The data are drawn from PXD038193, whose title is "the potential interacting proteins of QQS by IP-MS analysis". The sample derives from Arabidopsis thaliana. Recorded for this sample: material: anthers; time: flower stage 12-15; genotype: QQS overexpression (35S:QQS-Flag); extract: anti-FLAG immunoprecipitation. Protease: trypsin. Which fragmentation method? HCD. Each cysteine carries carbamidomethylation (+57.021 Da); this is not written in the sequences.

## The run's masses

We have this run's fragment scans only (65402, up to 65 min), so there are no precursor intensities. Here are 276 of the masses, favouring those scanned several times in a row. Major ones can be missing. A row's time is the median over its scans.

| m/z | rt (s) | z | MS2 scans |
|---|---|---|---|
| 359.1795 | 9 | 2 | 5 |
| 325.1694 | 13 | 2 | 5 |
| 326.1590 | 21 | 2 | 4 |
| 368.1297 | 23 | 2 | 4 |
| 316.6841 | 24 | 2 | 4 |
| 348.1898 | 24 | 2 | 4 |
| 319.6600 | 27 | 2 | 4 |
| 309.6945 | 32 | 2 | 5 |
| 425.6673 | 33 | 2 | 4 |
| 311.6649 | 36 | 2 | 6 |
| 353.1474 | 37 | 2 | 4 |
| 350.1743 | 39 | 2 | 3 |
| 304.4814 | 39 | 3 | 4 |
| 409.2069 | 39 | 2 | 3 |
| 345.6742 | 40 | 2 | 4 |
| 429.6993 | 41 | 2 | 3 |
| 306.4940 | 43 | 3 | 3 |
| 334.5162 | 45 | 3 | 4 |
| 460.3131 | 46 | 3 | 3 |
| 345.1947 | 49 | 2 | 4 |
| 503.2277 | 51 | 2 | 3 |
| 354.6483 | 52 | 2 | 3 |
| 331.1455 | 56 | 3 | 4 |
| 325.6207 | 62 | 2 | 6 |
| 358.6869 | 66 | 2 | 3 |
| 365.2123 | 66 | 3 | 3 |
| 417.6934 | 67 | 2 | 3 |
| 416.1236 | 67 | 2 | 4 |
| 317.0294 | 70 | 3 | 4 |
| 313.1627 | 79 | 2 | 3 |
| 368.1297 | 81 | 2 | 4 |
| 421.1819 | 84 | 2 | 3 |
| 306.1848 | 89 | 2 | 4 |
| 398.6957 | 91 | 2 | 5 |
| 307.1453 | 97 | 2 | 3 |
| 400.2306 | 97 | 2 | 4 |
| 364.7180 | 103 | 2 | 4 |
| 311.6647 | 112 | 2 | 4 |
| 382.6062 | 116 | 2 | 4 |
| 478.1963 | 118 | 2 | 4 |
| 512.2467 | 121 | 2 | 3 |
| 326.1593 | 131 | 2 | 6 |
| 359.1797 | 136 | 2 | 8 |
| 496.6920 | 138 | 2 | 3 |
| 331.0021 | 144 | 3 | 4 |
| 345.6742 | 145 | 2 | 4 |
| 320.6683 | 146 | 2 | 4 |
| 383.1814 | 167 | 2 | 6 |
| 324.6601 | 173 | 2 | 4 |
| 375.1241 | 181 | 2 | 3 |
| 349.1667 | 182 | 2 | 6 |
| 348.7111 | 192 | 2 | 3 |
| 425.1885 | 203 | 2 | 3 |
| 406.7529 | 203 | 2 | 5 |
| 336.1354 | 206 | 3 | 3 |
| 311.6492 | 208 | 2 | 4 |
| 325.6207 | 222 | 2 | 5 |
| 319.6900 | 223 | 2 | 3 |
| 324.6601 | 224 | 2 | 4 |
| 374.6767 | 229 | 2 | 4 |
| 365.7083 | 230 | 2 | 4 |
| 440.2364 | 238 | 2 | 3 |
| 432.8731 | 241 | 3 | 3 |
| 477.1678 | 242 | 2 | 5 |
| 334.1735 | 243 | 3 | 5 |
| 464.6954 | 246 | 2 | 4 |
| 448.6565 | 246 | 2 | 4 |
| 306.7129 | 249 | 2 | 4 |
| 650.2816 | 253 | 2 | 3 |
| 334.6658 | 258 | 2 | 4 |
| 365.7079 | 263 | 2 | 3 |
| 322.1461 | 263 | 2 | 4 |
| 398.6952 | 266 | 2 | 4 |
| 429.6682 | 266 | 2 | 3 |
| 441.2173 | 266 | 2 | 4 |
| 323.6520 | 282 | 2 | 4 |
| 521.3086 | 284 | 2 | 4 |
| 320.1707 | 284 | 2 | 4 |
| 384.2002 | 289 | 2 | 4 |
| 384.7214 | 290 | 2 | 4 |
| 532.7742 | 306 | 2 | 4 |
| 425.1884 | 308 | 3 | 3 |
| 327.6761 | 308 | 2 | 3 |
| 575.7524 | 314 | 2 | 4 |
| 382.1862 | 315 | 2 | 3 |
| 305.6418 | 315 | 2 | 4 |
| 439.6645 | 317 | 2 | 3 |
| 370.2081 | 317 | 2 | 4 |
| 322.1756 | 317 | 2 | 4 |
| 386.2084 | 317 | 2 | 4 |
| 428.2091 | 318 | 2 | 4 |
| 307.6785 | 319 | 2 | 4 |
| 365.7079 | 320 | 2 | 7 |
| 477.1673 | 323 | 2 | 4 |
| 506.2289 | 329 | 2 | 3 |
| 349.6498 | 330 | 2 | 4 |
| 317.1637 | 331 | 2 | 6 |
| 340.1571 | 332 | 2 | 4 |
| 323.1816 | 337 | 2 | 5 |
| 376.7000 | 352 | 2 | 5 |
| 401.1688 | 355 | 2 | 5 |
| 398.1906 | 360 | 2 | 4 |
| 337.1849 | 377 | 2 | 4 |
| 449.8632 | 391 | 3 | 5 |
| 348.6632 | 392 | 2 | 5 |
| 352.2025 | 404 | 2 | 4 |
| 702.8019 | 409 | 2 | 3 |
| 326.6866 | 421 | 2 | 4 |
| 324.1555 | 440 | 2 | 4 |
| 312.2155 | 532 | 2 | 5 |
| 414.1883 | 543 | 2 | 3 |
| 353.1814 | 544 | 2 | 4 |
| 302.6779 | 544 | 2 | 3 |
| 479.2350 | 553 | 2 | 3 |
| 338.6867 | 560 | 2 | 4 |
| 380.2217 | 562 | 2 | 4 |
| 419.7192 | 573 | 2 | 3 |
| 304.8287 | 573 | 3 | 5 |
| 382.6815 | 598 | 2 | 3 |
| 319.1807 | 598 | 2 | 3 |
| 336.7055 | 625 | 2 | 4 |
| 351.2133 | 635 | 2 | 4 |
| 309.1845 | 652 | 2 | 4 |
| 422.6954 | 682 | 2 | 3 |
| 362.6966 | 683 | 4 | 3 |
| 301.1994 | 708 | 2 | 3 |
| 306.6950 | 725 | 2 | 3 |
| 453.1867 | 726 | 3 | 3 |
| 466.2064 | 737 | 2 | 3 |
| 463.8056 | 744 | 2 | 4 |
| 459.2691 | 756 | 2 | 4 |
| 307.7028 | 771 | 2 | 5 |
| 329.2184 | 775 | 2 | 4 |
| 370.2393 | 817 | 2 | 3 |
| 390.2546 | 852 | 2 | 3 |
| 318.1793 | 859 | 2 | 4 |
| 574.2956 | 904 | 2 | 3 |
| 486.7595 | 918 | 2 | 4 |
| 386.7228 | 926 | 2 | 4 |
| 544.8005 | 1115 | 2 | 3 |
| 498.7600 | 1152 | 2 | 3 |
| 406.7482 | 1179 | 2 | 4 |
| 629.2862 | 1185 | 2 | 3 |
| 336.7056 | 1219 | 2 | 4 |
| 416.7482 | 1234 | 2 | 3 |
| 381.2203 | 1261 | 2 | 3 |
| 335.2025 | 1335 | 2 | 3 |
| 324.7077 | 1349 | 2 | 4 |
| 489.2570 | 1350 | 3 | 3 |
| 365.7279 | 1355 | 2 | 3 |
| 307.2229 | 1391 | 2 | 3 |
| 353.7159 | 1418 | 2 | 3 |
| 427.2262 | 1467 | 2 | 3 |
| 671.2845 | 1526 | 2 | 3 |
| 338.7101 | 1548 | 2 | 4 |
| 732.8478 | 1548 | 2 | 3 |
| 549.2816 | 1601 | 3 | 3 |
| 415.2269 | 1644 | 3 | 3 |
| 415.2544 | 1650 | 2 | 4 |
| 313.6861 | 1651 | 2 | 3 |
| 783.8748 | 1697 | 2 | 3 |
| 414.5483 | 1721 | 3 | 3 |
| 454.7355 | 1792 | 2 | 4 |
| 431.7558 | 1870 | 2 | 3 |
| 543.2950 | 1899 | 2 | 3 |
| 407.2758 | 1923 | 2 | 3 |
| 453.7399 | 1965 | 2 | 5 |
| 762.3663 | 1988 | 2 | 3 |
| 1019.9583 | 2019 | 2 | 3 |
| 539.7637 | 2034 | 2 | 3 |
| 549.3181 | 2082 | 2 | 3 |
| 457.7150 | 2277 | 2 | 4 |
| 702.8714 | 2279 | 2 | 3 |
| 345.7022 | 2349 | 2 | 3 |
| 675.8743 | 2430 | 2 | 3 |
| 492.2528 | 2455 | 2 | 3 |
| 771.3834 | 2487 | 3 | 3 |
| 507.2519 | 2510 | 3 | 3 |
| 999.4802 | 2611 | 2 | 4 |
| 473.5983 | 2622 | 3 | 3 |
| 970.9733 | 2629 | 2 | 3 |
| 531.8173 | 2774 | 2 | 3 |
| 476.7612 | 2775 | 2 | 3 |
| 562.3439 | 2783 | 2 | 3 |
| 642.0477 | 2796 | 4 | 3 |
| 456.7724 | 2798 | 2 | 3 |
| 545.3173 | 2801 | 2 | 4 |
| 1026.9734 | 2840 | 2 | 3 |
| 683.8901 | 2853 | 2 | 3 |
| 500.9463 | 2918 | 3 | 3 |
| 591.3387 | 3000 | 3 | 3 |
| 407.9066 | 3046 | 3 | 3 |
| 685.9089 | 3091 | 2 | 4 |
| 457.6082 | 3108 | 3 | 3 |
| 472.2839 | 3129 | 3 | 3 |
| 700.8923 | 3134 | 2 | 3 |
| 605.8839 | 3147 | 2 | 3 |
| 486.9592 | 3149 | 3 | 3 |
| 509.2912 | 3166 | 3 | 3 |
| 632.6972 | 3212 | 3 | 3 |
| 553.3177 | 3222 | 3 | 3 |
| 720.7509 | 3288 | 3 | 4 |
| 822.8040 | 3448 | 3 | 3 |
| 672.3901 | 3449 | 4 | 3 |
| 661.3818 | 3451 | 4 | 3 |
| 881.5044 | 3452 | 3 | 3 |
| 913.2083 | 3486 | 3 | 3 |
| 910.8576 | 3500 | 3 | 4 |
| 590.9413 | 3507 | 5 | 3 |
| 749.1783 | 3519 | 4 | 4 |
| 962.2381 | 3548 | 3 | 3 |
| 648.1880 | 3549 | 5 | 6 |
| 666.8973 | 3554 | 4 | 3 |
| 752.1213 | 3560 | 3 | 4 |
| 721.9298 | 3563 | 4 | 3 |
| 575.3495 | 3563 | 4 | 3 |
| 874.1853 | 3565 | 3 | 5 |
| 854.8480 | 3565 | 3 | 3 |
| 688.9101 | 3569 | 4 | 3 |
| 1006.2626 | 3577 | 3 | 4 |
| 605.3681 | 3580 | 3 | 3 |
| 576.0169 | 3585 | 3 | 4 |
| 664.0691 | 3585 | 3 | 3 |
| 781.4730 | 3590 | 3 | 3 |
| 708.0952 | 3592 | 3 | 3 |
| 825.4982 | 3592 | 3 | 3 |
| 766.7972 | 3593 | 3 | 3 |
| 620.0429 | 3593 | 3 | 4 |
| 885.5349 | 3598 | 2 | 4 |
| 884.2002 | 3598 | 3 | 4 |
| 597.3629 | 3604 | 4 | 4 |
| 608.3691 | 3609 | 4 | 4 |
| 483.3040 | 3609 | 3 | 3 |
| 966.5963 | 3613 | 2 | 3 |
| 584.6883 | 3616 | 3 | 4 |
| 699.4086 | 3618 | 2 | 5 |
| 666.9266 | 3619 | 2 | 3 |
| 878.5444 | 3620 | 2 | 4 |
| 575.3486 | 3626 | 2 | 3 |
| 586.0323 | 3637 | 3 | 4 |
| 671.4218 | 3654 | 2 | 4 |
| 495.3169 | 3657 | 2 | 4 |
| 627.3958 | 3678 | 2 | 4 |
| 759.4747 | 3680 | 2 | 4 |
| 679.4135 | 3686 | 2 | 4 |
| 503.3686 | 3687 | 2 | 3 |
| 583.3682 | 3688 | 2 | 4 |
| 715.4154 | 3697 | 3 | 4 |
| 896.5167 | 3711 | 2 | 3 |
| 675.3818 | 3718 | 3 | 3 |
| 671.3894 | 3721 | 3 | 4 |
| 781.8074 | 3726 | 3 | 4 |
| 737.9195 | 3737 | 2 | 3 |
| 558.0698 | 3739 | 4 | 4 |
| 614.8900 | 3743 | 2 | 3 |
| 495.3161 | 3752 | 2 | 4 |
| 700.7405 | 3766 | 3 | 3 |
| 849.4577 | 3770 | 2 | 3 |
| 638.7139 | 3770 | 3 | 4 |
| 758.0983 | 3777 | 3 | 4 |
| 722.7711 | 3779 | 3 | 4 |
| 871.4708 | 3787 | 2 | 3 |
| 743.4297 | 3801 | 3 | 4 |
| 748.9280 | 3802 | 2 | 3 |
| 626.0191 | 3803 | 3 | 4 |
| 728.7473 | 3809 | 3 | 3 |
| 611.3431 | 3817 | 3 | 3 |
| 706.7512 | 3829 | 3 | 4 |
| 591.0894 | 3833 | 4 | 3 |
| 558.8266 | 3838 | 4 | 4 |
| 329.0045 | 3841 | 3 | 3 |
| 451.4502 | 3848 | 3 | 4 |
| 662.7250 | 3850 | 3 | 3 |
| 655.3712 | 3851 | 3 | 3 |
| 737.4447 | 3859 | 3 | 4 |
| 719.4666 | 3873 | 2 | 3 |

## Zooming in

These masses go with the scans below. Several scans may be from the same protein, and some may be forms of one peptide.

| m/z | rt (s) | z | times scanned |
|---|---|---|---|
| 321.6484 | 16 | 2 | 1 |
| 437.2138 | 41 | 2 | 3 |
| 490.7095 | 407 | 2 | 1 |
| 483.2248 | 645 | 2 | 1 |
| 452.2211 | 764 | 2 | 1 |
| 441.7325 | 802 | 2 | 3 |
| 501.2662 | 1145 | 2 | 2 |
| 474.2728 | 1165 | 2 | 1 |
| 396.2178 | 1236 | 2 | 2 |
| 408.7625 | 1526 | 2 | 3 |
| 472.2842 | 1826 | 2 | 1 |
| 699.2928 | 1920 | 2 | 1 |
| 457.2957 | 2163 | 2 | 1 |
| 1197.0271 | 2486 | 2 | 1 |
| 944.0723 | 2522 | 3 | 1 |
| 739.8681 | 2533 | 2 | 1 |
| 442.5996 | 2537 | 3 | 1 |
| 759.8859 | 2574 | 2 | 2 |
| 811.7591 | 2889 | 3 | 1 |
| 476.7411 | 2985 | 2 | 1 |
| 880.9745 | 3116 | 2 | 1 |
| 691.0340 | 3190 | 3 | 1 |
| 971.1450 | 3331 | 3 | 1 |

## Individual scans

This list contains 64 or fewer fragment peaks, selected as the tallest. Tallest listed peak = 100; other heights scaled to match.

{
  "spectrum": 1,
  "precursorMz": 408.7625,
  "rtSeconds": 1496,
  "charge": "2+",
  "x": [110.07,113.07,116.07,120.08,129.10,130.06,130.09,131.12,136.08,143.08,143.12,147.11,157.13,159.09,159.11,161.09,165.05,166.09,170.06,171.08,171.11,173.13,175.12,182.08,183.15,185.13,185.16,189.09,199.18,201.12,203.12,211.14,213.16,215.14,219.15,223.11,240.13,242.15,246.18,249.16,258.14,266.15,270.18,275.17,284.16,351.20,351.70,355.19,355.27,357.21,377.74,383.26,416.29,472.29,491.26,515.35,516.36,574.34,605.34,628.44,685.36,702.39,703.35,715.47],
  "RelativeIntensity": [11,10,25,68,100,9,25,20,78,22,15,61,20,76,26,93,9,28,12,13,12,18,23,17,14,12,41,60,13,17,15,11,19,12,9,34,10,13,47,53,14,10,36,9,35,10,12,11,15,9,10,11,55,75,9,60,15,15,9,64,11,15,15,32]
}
Assigned peaks: 129.10: y1-H2O | 161.09: a2 | 628.44: y6 | 147.11: y1 | 515.35: y5 | 189.09: b2 | 416.29: y4 | 246.18: y2 | 270.18: internal-LVG | 284.16: b3-H2O | 715.47: y7 | 130.09: y1-NH3 | 171.08: b2-H2O | 383.26: internal-LVGI | 357.21: internal-SLVG
Sequence: TSLVGIVK
Confidence: 99%

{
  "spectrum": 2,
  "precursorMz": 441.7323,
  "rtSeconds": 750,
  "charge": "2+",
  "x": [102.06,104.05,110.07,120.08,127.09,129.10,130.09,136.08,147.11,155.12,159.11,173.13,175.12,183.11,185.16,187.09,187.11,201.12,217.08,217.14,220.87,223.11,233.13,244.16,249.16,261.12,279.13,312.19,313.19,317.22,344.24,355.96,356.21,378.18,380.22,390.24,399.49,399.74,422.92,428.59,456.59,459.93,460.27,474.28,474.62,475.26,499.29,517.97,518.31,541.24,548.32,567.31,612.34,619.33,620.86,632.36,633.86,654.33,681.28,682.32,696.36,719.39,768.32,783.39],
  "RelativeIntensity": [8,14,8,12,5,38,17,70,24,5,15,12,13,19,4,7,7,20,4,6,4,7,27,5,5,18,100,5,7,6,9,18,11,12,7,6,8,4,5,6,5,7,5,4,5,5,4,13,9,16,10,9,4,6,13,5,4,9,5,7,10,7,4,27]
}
Assigned peaks: 136.08: Y immonium | 129.10: y1-H2O | 783.39: y7 | 147.11: y1 | 130.09: y1-NH3 | 159.11: a2 | 696.36: y6 | 567.31: y5 | 102.06: E immonium | 187.11: b2 | 317.22: y3
Sequence: VSESYGLK
Confidence: 98%

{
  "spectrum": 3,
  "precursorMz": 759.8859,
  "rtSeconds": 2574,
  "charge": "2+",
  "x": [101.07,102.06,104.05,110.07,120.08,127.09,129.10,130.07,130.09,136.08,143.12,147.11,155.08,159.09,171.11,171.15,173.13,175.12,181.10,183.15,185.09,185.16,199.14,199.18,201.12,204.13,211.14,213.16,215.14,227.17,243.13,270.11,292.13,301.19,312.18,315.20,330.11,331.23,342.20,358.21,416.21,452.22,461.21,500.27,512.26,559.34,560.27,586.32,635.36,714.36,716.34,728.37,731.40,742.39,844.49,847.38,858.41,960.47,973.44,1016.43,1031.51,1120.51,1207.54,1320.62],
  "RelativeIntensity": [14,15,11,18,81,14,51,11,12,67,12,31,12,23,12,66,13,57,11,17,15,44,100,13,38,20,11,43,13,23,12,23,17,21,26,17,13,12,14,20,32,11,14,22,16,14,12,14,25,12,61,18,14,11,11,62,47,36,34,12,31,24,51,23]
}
Assigned peaks: 199.14: b2 | 120.08: F immonium | 136.08: Y immonium | 171.15: a2 | 175.12: y1 | 1207.54: y10 | 858.41: y7 | 973.44: y8 | 1120.51: y9 | 1320.62: y11 | 714.36: y5 | 452.22: y3
Sequence: VVISFDGSYVNYR
Confidence: 99%

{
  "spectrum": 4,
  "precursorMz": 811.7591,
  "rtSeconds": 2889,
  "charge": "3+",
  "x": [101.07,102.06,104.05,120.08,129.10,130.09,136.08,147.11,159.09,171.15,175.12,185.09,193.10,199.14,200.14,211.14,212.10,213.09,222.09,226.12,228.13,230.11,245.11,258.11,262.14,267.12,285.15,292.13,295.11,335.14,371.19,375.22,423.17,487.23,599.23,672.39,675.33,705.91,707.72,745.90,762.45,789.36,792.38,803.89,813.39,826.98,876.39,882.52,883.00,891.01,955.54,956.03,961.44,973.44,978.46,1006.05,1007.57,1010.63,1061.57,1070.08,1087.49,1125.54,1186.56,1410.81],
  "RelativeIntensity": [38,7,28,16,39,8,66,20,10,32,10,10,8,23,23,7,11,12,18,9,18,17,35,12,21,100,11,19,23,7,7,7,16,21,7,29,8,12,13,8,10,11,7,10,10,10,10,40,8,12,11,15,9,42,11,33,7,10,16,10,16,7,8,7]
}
Assigned peaks: 267.12: a2 | 136.08: Y immonium | 882.52: y8 | 129.10: y1-H2O | 101.07: Q immonium | 245.11: y2-NH3 | 1006.05: y18++ | 672.39: y6 | 104.05: M immonium | 295.11: b2 | 262.14: y2 | 147.11: y1 | 292.13: internal-YQ | 230.11: internal-QT | 423.17: b3 | 1061.57: y19-NH3++ | 258.11: internal-EQ | 891.01: y16++ | 705.91: y13++ | 212.10: internal-QT-H2O | 826.98: y15++ | 762.45: y14++ | 185.09: internal-PS | 1010.63: y9 | 1070.08: y19++ | 130.09: y1-NH3 | 371.19: internal-QEL | 1410.81: y13 | 375.22: y3 | 102.06: E immonium | 211.14: internal-PI
Sequence: MYQTEQELGTEIKPIPSLIDK
Confidence: 99%

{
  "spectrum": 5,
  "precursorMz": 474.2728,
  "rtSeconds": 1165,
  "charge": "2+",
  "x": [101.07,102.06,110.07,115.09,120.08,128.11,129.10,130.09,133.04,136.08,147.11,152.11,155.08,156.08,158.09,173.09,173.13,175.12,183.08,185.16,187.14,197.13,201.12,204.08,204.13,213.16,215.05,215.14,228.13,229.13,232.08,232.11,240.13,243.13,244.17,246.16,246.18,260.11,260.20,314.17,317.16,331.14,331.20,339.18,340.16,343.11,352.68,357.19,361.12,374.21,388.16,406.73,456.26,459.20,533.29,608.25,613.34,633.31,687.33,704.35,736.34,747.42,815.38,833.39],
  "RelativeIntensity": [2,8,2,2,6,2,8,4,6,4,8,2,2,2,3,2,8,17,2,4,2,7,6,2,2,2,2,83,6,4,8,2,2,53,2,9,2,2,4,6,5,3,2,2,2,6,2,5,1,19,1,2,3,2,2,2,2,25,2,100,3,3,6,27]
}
Assigned peaks: 374.21: y7++ | 129.10: y1-H2O | 173.13: a2 | 147.11: y1 | 201.12: b2 | 130.09: y1-NH3 | 747.42: y7 | 533.29: y5 | 331.20: y3-H2O
Sequence: TVLTSPTTK
Confidence: 30%
Other contenders: VTTISLADK - 15%; SLM(+15.99)RLSPK - 5%

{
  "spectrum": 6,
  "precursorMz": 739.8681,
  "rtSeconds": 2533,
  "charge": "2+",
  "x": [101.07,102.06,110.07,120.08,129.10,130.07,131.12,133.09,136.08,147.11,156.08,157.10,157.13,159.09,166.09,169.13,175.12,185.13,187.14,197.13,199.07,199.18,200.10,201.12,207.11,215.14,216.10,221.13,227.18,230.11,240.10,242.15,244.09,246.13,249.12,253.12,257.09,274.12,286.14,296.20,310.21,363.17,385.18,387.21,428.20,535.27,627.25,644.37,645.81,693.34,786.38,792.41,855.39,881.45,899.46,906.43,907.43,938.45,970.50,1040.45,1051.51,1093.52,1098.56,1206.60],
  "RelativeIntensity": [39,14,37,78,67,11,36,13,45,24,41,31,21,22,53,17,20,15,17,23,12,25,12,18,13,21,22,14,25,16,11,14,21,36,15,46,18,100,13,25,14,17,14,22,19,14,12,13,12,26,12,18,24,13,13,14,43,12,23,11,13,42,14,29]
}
Assigned peaks: 120.08: F immonium | 129.10: a2 | 166.09: y1 | 253.12: y2 | 136.08: Y immonium | 101.07: Q immonium | 110.07: H immonium | 157.10: b2 | 970.50: b9 | 363.17: y3-H2O | 1098.56: b10 | 102.06: E immonium | 899.46: b8 | 286.14: b3 | 881.45: b8-H2O | 786.38: b7
Sequence: GVEYLHSLAQQSF
Confidence: 99%

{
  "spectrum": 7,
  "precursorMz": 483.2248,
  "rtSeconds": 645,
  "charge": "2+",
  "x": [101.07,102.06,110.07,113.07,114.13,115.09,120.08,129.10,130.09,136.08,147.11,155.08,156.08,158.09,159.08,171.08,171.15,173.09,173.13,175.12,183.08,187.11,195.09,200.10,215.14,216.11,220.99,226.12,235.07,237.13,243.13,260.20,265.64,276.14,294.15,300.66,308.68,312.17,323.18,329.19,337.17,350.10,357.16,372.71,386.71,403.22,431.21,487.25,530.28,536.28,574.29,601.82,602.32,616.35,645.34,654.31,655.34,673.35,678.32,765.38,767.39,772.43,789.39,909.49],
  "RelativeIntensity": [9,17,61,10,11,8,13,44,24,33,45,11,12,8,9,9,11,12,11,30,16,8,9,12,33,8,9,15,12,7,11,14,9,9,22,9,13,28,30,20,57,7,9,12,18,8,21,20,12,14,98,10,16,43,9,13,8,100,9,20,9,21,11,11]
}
Assigned peaks: 147.11: y1 | 129.10: y1-H2O | 616.35: y5 | 130.09: y1-NH3 | 260.20: y2 | 308.68: y5++ | 235.07: b2 | 171.08: b2-CH4SO | 101.07: Q immonium | 350.10: b3
Sequence: M(+15.99)SDPQMIK
Confidence: 90%
Likely co-fragmented peptide: LEHGVHVVSGTPGR, charge 3, m/z 482.26; its peaks: 175.12: y1 | 243.13: b2 | 329.19: y3 | 536.28: b5 | 574.29: y6 | 772.43: y8

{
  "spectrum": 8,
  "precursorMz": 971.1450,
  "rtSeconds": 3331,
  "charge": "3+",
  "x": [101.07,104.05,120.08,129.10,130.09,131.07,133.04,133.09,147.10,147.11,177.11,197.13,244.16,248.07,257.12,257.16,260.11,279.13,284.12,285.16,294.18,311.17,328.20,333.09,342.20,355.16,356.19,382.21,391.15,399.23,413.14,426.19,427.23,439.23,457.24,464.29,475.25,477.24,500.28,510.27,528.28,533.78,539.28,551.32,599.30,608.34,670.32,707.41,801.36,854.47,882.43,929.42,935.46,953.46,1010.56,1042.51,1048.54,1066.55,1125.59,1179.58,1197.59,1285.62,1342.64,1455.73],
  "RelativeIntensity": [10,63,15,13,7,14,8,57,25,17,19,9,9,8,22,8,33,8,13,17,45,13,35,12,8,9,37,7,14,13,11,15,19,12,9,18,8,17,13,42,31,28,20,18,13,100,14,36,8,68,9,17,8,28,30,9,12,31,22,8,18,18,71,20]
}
Assigned peaks: 608.34: y6 | 1342.64: y13 | 854.47: y8 | 104.05: M immonium | 294.18: y2 | 510.27: b7-H2O | 356.19: b5 | 707.41: y7 | 328.20: a5 | 260.11: internal-MQ | 1066.55: b13 | 528.28: b7 | 1010.56: y10 | 953.46: b12 | 257.12: b4 | 1125.59: y11 | 1455.73: y14 | 539.28: internal-PADAAL | 427.23: b6 | 1285.62: y12 | 464.29: y4 | 551.32: y5 | 1197.59: b14 | 147.11: y1 | 285.16: internal-AGGV | 120.08: F immonium | 426.19: internal-PADAA | 391.15: internal-MMQ | 284.12: internal-PAD | 500.28: a7 | 129.10: y1-H2O | 399.23: a6 | 1048.54: b13-H2O | 333.09: internal-GCD | 101.07: Q immonium | 882.43: b11 | 1042.51: y20-NH3++ | 355.16: internal-PADA | 133.04: C(cam) immonium | 935.46: b12-H2O | 1179.58: b14-H2O | 130.09: y1-NH3
Sequence: AAGGVATPADAALMMQLGCDGVFVGSGIFK
Confidence: 99%

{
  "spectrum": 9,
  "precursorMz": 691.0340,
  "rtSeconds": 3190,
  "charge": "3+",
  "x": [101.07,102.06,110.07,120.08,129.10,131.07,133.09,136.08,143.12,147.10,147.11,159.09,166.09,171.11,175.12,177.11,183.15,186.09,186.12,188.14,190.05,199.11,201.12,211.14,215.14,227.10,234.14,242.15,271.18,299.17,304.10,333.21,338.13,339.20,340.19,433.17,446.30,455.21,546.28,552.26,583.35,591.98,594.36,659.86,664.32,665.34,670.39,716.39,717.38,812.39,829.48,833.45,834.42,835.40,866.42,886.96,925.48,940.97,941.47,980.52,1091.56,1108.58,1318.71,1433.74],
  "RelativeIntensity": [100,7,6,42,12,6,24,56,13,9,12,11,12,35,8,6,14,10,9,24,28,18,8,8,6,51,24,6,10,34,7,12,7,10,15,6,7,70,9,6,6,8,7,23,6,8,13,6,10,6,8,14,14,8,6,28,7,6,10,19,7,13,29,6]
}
Assigned peaks: 101.07: Q immonium | 455.21: internal-PELD | 136.08: Y immonium | 227.10: internal-PE | 120.08: F immonium | 171.11: b2 | 299.17: b3 | 1318.71: y11 | 886.96: y15++ | 234.14: y2 | 659.86: y11++ | 980.52: y8 | 199.11: internal-PE-CO | 340.19: internal-PEL | 833.45: y7 | 183.15: internal-PI-CO | 1108.58: y9 | 143.12: a2 | 670.39: y6 | 147.11: y1 | 129.10: y1-H2O | 333.21: y3 | 339.20: internal-PIQ | 271.18: a3 | 186.09: internal-GQ | 717.38: y12++ | 546.28: y9-NH3++ | 211.14: internal-PI | 102.06: E immonium | 446.30: y4 | 1433.74: y12 | 242.15: internal-IQ | 583.35: y5 | 110.07: H immonium | 552.26: internal-PELDP | 215.14: y4-NH3++
Sequence: LGQPELDPIQFYSHLVSK
Confidence: 99%

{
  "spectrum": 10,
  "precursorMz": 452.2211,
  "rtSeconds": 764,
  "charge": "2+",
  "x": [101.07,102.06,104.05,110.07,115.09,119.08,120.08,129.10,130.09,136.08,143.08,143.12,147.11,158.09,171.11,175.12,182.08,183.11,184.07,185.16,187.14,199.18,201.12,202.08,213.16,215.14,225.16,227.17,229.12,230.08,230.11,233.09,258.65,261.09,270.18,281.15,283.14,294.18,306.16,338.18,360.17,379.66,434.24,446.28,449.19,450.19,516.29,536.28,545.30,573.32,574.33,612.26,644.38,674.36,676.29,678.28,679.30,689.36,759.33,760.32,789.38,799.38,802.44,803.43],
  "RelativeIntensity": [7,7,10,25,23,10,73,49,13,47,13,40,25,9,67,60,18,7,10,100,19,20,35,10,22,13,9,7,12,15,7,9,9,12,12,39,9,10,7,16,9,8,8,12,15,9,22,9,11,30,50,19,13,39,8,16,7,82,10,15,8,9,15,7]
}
Assigned peaks: 175.12: y1 | 674.36: y6 | 573.32: y5 | 516.29: y4 | 230.08: b2 | 202.08: a2 | 104.05: M immonium | 258.65: y4++ | 158.09: y1-NH3 | 789.38: y7 | 306.16: y2
Sequence: NDTGPLMR
Confidence: 99%

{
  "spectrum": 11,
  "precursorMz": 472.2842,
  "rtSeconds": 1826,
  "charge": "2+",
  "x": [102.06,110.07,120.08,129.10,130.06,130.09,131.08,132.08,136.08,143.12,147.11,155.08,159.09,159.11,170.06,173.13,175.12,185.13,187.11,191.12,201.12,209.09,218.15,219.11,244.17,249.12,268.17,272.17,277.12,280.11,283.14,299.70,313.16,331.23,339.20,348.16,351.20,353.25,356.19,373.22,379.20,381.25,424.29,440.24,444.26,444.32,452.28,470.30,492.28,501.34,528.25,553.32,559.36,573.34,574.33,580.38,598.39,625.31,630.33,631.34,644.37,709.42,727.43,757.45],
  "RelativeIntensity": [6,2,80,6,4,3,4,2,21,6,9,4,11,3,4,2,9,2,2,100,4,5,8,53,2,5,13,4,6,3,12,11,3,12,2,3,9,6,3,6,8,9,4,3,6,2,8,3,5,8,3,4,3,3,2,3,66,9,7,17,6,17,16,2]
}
Assigned peaks: 175.12: y1 | 644.37: y6 | 573.34: y5 | 159.11: a2 | 757.45: y7 | 187.11: b2
Sequence: VSIALDVAR
Confidence: 90%

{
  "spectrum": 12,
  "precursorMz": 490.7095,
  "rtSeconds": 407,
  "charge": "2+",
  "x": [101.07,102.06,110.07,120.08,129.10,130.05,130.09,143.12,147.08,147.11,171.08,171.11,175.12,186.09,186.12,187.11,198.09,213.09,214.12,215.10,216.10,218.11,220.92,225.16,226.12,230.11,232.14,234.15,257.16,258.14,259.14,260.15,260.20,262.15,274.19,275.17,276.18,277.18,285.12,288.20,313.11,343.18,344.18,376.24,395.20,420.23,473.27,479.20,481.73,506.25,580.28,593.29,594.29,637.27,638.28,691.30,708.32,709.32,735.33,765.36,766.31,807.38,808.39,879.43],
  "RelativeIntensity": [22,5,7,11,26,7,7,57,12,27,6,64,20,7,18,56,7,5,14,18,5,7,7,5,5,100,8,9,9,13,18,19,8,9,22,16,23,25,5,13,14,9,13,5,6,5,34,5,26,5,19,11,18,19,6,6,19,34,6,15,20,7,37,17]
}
Assigned peaks: 187.11: a2 | 175.12: y1 | 766.31: y7 | 637.27: y6 | 215.10: b2 | 232.14: y2 | 479.20: y4 | 102.06: E immonium
Sequence: DVEGTCSGR
Confidence: 80%

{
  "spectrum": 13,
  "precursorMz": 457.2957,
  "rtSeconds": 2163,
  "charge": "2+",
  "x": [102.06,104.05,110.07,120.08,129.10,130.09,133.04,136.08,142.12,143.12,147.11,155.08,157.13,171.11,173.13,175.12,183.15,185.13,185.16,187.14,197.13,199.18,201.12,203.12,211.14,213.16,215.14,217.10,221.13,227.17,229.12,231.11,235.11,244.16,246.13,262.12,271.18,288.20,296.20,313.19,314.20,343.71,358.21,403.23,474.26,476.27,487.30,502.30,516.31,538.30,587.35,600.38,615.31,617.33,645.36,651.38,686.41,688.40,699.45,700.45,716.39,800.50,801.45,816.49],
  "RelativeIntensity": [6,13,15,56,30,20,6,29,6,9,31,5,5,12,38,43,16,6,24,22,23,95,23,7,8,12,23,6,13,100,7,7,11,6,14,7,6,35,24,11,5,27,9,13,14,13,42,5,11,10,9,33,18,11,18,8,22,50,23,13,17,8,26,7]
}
Assigned peaks: 175.12: y1 | 487.30: y5 | 288.20: y2 | 600.38: y6 | 296.20: b3-H2O | 197.13: b2-H2O | 215.14: b2 | 699.45: y7 | 187.14: a2 | 800.50: y8 | 271.18: y2-NH3 | 314.20: b3
Sequence: LTVLGAALR
Confidence: 98%

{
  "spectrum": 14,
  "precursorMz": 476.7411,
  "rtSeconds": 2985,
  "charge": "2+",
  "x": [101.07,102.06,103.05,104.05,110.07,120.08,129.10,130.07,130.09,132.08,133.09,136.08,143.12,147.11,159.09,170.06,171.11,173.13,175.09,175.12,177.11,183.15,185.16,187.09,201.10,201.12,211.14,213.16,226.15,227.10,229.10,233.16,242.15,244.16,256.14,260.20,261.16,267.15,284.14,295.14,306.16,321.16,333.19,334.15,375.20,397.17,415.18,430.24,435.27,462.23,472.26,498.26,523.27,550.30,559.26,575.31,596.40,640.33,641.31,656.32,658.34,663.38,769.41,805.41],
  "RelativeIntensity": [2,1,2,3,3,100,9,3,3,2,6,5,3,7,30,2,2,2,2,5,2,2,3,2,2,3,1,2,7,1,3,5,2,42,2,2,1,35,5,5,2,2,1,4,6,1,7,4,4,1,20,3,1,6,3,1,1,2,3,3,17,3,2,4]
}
Assigned peaks: 120.08: F immonium | 244.16: y2 | 267.15: a2 | 159.09: W immonium | 472.26: y4 | 658.34: y5 | 129.10: y1-H2O | 415.18: internal-WPM | 226.15: y2-H2O | 147.11: y1 | 375.20: y3 | 295.14: b2 | 284.14: internal-WP | 334.15: internal-FW | 805.41: y6 | 130.09: y1-NH3 | 641.31: y5-NH3 | 104.05: M immonium | 229.10: internal-PM | 321.16: y5-NH3++ | 306.16: internal-FW-CO | 256.14: internal-WP-CO | 201.10: internal-PM-CO
Sequence: FFWPMPK
Confidence: 99%

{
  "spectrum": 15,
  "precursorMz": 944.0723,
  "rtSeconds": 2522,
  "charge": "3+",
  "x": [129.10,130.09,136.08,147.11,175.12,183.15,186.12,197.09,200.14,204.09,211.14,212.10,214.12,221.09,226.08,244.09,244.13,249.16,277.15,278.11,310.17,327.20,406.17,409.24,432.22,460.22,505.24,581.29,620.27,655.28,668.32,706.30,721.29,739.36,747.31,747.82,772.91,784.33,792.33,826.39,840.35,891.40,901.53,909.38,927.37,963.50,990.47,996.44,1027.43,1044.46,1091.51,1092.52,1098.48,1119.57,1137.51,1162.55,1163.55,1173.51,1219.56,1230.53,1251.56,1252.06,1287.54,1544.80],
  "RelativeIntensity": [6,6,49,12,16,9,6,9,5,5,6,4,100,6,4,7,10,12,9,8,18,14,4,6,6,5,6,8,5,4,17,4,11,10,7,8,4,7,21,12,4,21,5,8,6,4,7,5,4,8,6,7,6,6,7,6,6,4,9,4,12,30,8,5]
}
Assigned peaks: 136.08: Y immonium | 310.17: y2 | 668.32: y6 | 147.11: y1 | 826.39: y8 | 739.36: y7 | 909.38: b9-H2O | 581.29: y5 | 1044.46: y9 | 1287.54: y11 | 1137.51: b11 | 129.10: y1-H2O | 927.37: b9 | 409.24: y3 | 130.09: y1-NH3 | 221.09: b2 | 505.24: b5 | 620.27: b6 | 1027.43: y9-NH3 | 840.35: b8 | 406.17: b4 | 1173.51: y10
Sequence: YGANVDGYSPIYNENEW(+31.99)SASGDVYK
Confidence: 90%

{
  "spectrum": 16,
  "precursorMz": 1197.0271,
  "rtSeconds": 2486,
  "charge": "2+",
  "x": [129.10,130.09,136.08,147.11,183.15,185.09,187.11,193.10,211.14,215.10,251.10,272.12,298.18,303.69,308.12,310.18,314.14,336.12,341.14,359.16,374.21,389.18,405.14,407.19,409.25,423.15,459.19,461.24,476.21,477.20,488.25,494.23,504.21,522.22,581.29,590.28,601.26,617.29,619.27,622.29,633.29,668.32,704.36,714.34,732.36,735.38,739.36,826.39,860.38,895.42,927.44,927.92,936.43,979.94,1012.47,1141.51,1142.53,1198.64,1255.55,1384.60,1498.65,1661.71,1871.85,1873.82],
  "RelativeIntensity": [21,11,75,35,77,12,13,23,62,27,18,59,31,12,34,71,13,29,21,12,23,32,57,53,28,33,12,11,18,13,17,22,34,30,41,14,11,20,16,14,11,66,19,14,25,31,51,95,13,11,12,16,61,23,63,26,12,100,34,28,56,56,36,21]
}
Against scan 15, the neutral mass is about 437.16 Da lighter. The peaks in common include scan 15's y1, y2, y3, y5, y6, y7 and y8.
Assigned peaks: 826.39: y8 | 183.15: internal-PI-CO | 136.08: Y immonium | 310.18: y2 | 668.32: y6 | 1012.47: y9 | 211.14: internal-PI | 936.43: y16++ | 272.12: b3 | 1498.65: y13 | 1661.71: y14 | 739.36: y7 | 581.29: y5 | 1871.85: y16 | 147.11: y1 | 308.12: internal-GYS | 1255.55: y11 | 504.21: b5-H2O | 423.15: internal-DGYS | 298.18: internal-SPI | 522.22: b5 | 336.12: internal-DGY | 409.25: y3 | 1384.60: y12 | 215.10: b2 | 1141.51: y10 | 732.36: b7 | 979.94: y17++ | 374.21: internal-PIY | 494.23: a5 | 129.10: y1-H2O | 617.29: internal-PIYNE | 704.36: a7 | 251.10: internal-YS | 488.25: internal-PIYN | 927.92: y16-NH3++ | 619.27: b6 | 714.34: b7-H2O | 187.11: a2 | 359.16: internal-SGDV | 185.09: internal-SP | 601.26: b6-H2O | 130.09: y1-NH3 | 895.42: b8
Sequence: VDGYSPIYNENEWSASGDVYK
Confidence: 99%

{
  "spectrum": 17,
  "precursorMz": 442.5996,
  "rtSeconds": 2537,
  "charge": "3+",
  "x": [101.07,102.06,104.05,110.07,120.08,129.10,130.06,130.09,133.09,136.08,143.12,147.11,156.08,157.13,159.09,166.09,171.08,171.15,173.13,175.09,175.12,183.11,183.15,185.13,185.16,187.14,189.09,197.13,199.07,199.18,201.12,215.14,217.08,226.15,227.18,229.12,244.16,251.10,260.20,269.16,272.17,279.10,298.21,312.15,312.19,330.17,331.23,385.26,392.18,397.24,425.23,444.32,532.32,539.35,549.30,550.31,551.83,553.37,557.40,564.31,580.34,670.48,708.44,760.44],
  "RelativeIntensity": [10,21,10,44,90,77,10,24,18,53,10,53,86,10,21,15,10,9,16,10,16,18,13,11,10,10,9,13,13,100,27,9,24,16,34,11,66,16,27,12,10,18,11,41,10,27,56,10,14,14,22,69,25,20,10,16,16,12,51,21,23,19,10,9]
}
Assigned peaks: 199.18: a2 | 156.08: y1 | 136.08: Y immonium | 110.07: H immonium | 227.18: b2 | 580.34: y5 | 550.31: y9++ | 392.18: internal-LDY | 269.16: y2 | 312.19: internal-PTL | 708.44: y6
Sequence: LLDYIKPTLIH
Confidence: 65%

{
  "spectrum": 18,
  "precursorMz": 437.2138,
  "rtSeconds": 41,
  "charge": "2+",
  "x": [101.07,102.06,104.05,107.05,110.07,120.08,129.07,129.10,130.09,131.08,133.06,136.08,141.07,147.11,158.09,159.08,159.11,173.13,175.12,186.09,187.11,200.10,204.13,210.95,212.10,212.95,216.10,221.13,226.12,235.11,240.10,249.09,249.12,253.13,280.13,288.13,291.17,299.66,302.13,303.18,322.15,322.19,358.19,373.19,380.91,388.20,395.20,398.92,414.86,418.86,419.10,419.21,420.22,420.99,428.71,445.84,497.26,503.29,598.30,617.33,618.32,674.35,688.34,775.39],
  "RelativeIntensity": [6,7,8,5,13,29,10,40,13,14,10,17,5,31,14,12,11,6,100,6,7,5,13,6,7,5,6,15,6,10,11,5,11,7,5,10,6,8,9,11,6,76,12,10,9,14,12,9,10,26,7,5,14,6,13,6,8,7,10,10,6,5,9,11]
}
Assigned peaks: nothing assigned
Sequence: none found

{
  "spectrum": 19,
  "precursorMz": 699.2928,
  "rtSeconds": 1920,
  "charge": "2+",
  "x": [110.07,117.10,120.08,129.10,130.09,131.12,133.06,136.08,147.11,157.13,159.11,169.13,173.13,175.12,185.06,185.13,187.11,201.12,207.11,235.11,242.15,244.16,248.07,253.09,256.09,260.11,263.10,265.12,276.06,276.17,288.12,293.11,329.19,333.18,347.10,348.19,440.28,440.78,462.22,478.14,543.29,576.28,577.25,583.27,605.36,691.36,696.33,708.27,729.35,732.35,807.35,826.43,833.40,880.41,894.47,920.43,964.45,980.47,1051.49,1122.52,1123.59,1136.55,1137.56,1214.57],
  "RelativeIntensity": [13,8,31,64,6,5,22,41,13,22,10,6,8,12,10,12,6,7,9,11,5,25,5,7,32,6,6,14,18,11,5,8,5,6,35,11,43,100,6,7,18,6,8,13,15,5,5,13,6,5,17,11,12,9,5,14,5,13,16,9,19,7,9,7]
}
Assigned peaks: 129.10: y1-H2O | 347.10: b3 | 276.06: b2 | 807.35: y7 | 920.43: y8 | 147.11: y1 | 1122.52: y10 | 577.25: y5 | 478.14: b4 | 333.18: y3 | 130.09: y1-NH3 | 462.22: y4 | 248.07: a2
Sequence: DCAMLVMDEADK
Confidence: 99%

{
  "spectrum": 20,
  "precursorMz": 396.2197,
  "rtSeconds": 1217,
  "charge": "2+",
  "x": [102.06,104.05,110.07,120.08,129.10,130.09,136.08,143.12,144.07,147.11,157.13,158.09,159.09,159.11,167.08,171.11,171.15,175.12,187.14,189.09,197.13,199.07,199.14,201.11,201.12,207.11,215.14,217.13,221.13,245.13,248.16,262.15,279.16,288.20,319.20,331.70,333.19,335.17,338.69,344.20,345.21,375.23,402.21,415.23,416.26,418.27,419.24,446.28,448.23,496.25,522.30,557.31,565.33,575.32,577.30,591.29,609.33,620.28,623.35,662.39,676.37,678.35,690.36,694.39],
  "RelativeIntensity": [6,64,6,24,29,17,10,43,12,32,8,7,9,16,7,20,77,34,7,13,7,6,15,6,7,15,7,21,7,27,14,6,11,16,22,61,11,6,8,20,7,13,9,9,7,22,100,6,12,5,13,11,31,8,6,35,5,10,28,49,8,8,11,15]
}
Assigned peaks: 104.05: M immonium | 147.11: y1 | 129.10: y1-H2O | 130.09: y1-NH3 | 678.35: y6 | 197.13: b2-H2O | 187.14: a2 | 215.14: b2 | 577.30: y5 | 102.06: E immonium | 335.17: y3
Sequence: LTIEGMK
Confidence: 90%

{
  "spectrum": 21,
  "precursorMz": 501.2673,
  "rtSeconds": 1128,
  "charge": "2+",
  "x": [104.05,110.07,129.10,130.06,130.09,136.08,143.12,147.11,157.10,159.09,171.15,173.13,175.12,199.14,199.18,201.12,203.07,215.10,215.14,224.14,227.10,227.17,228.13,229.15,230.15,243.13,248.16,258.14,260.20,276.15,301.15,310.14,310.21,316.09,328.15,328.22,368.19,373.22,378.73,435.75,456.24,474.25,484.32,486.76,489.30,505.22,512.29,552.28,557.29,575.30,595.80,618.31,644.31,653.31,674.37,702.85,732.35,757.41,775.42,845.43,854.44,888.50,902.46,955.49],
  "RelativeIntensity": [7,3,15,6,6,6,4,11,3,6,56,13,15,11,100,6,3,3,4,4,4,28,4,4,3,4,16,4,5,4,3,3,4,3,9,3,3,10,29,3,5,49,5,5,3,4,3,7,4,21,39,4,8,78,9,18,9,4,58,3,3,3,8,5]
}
Assigned peaks: 129.10: a2 | 147.11: y1 | 732.35: y6 | 902.46: y8 | 130.09: y1-NH3 | 276.15: y2 | 618.31: y5 | 505.22: y4 | 258.14: y2-H2O | 845.43: y7 | 157.10: b2
Sequence: VGINLNDEK
Confidence: 90%

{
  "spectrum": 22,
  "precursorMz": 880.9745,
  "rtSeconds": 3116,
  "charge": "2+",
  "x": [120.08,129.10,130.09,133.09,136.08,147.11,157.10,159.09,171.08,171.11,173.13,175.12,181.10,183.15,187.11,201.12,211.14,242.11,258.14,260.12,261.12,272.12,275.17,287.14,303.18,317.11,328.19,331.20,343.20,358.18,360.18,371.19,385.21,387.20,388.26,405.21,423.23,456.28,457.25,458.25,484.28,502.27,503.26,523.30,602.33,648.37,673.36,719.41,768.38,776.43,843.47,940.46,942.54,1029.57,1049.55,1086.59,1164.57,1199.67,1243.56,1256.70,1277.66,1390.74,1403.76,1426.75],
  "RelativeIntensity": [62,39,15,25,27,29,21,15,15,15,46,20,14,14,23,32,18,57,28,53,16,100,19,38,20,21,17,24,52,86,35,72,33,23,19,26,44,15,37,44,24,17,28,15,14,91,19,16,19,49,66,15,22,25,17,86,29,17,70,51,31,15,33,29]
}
Assigned peaks: 272.12: b3 | 648.37: y5 | 371.19: b4 | 343.20: a4 | 776.43: y7 | 129.10: a2 | 1277.66: y11 | 1164.57: y10 | 147.11: y1 | 258.14: y2-NH3 | 136.08: Y immonium | 405.21: internal-YLQ | 484.28: b5 | 157.10: b2 | 275.17: y2 | 388.26: y3 | 502.27: internal-PYLQ | 1049.55: y9 | 328.19: internal-DVI | 719.41: y6 | 1390.74: y12 | 130.09: y1-NH3 | 456.28: a5
Sequence: GVDVILDCIGAPYLQK
Confidence: 90%

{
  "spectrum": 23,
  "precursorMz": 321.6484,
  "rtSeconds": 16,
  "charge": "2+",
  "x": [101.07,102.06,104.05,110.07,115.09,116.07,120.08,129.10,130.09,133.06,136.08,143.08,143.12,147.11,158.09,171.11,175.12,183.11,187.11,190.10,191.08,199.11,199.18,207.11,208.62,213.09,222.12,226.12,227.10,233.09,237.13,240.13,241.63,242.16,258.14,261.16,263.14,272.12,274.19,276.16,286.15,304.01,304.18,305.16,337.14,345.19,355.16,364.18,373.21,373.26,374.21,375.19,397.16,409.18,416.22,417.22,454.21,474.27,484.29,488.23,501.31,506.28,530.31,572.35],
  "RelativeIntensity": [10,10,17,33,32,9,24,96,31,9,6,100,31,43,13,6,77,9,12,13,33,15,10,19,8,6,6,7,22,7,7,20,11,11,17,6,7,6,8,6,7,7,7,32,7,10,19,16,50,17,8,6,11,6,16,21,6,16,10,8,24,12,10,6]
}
Assigned peaks: nothing assigned
Sequence: no confident match

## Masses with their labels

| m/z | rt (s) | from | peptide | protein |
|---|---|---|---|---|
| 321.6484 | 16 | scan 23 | unlabelled | - |
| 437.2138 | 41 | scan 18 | unlabelled | - |
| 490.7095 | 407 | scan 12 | DVEGTCSGR (uncertain) | NRPB7, if the peptide is right |
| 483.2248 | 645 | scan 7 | M(+15.99)SDPQMIK | PDX13 |
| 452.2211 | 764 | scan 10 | NDTGPLMR | NRPB1 |
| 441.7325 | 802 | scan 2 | VSESYGLK | At5g05200 |
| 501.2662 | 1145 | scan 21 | VGINLNDEK | PDX13 |
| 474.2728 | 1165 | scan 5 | TVLTSPTTK (only a guess) | - |
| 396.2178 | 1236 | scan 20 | LTIEGMK | NRPB1 |
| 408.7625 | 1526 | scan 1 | TSLVGIVK | At5g05200 |
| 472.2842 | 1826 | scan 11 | VSIALDVAR | TMK4 |
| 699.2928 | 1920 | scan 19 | DCAMLVMDEADK | RH6 (or a close relative) |
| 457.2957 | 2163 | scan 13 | LTVLGAALR | Enoyl reductase (ER) domain-containing protein (A0A178V300) |
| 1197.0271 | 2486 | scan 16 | VDGYSPIYNENEWSASGDVYK | PSBR |
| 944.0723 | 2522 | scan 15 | YGANVDGYSPIYNENEW(+31.99)SASGDVYK | PSBR |
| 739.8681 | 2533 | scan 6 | GVEYLHSLAQQSF | TMK4 |
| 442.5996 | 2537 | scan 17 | LLDYIKPTLIH (uncertain) | ABCI6, if the peptide is right |
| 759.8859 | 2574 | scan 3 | VVISFDGSYVNYR | NRPB1 |
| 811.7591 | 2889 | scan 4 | MYQTEQELGTEIKPIPSLIDK | RH6 |
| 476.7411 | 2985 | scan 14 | FFWPMPK | PRP4 |
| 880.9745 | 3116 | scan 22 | GVDVILDCIGAPYLQK | Enoyl reductase (ER) domain-containing protein (A0A178V300) |
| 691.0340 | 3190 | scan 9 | LGQPELDPIQFYSHLVSK | ABCI6 |
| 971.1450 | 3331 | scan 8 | AAGGVATPADAALMMQLGCDGVFVGSGIFK | PDX13 |

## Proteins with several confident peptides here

- Scans 1 and 2: 2 peptides of Uncharacterized aarF domain-containing protein kinase At5g05200, chloroplastic (At5g05200, Q9ASX5). These scans cover residues 258-265 and 483-490 of its 540 residues.
- Scans 3, 10 and 20: 3 peptides of DNA-directed RNA polymerase II subunit RPB1 (NRPB1, P18616). These scans cover residues 179-185, 1375-1387 and 1413-1420 of its 1839 residues.
- Scans 4 and 19: 2 peptides of DEAD-box ATP-dependent RNA helicase 6 (RH6, Q94BV4). These scans cover residues 296-307 and 503-523 of its 528 residues. 1 of the peptides could also come from a close relative.
- Scans 6 and 11: 2 peptides of Receptor-like kinase TMK4 (TMK4, Q9LK43). These scans cover residues 682-703 of its 928 residues.
- Scans 7, 8 and 21: 3 peptides of Pyridoxal 5'-phosphate synthase subunit PDX1.3 (PDX13, Q8L940). These scans cover residues 77-84, 227-256 and 292-300 of its 309 residues.
- Scans 13 and 22: 2 peptides of Enoyl reductase (ER) domain-containing protein (At4g21580, A0A178V300). These scans cover residues 208-223 and 257-265 of its 325 residues.
- Scans 15 and 16: 2 peptides of Photosystem II 10 kDa polypeptide, chloroplastic (PSBR, P27202). These scans cover residues 84-108 of its 140 residues.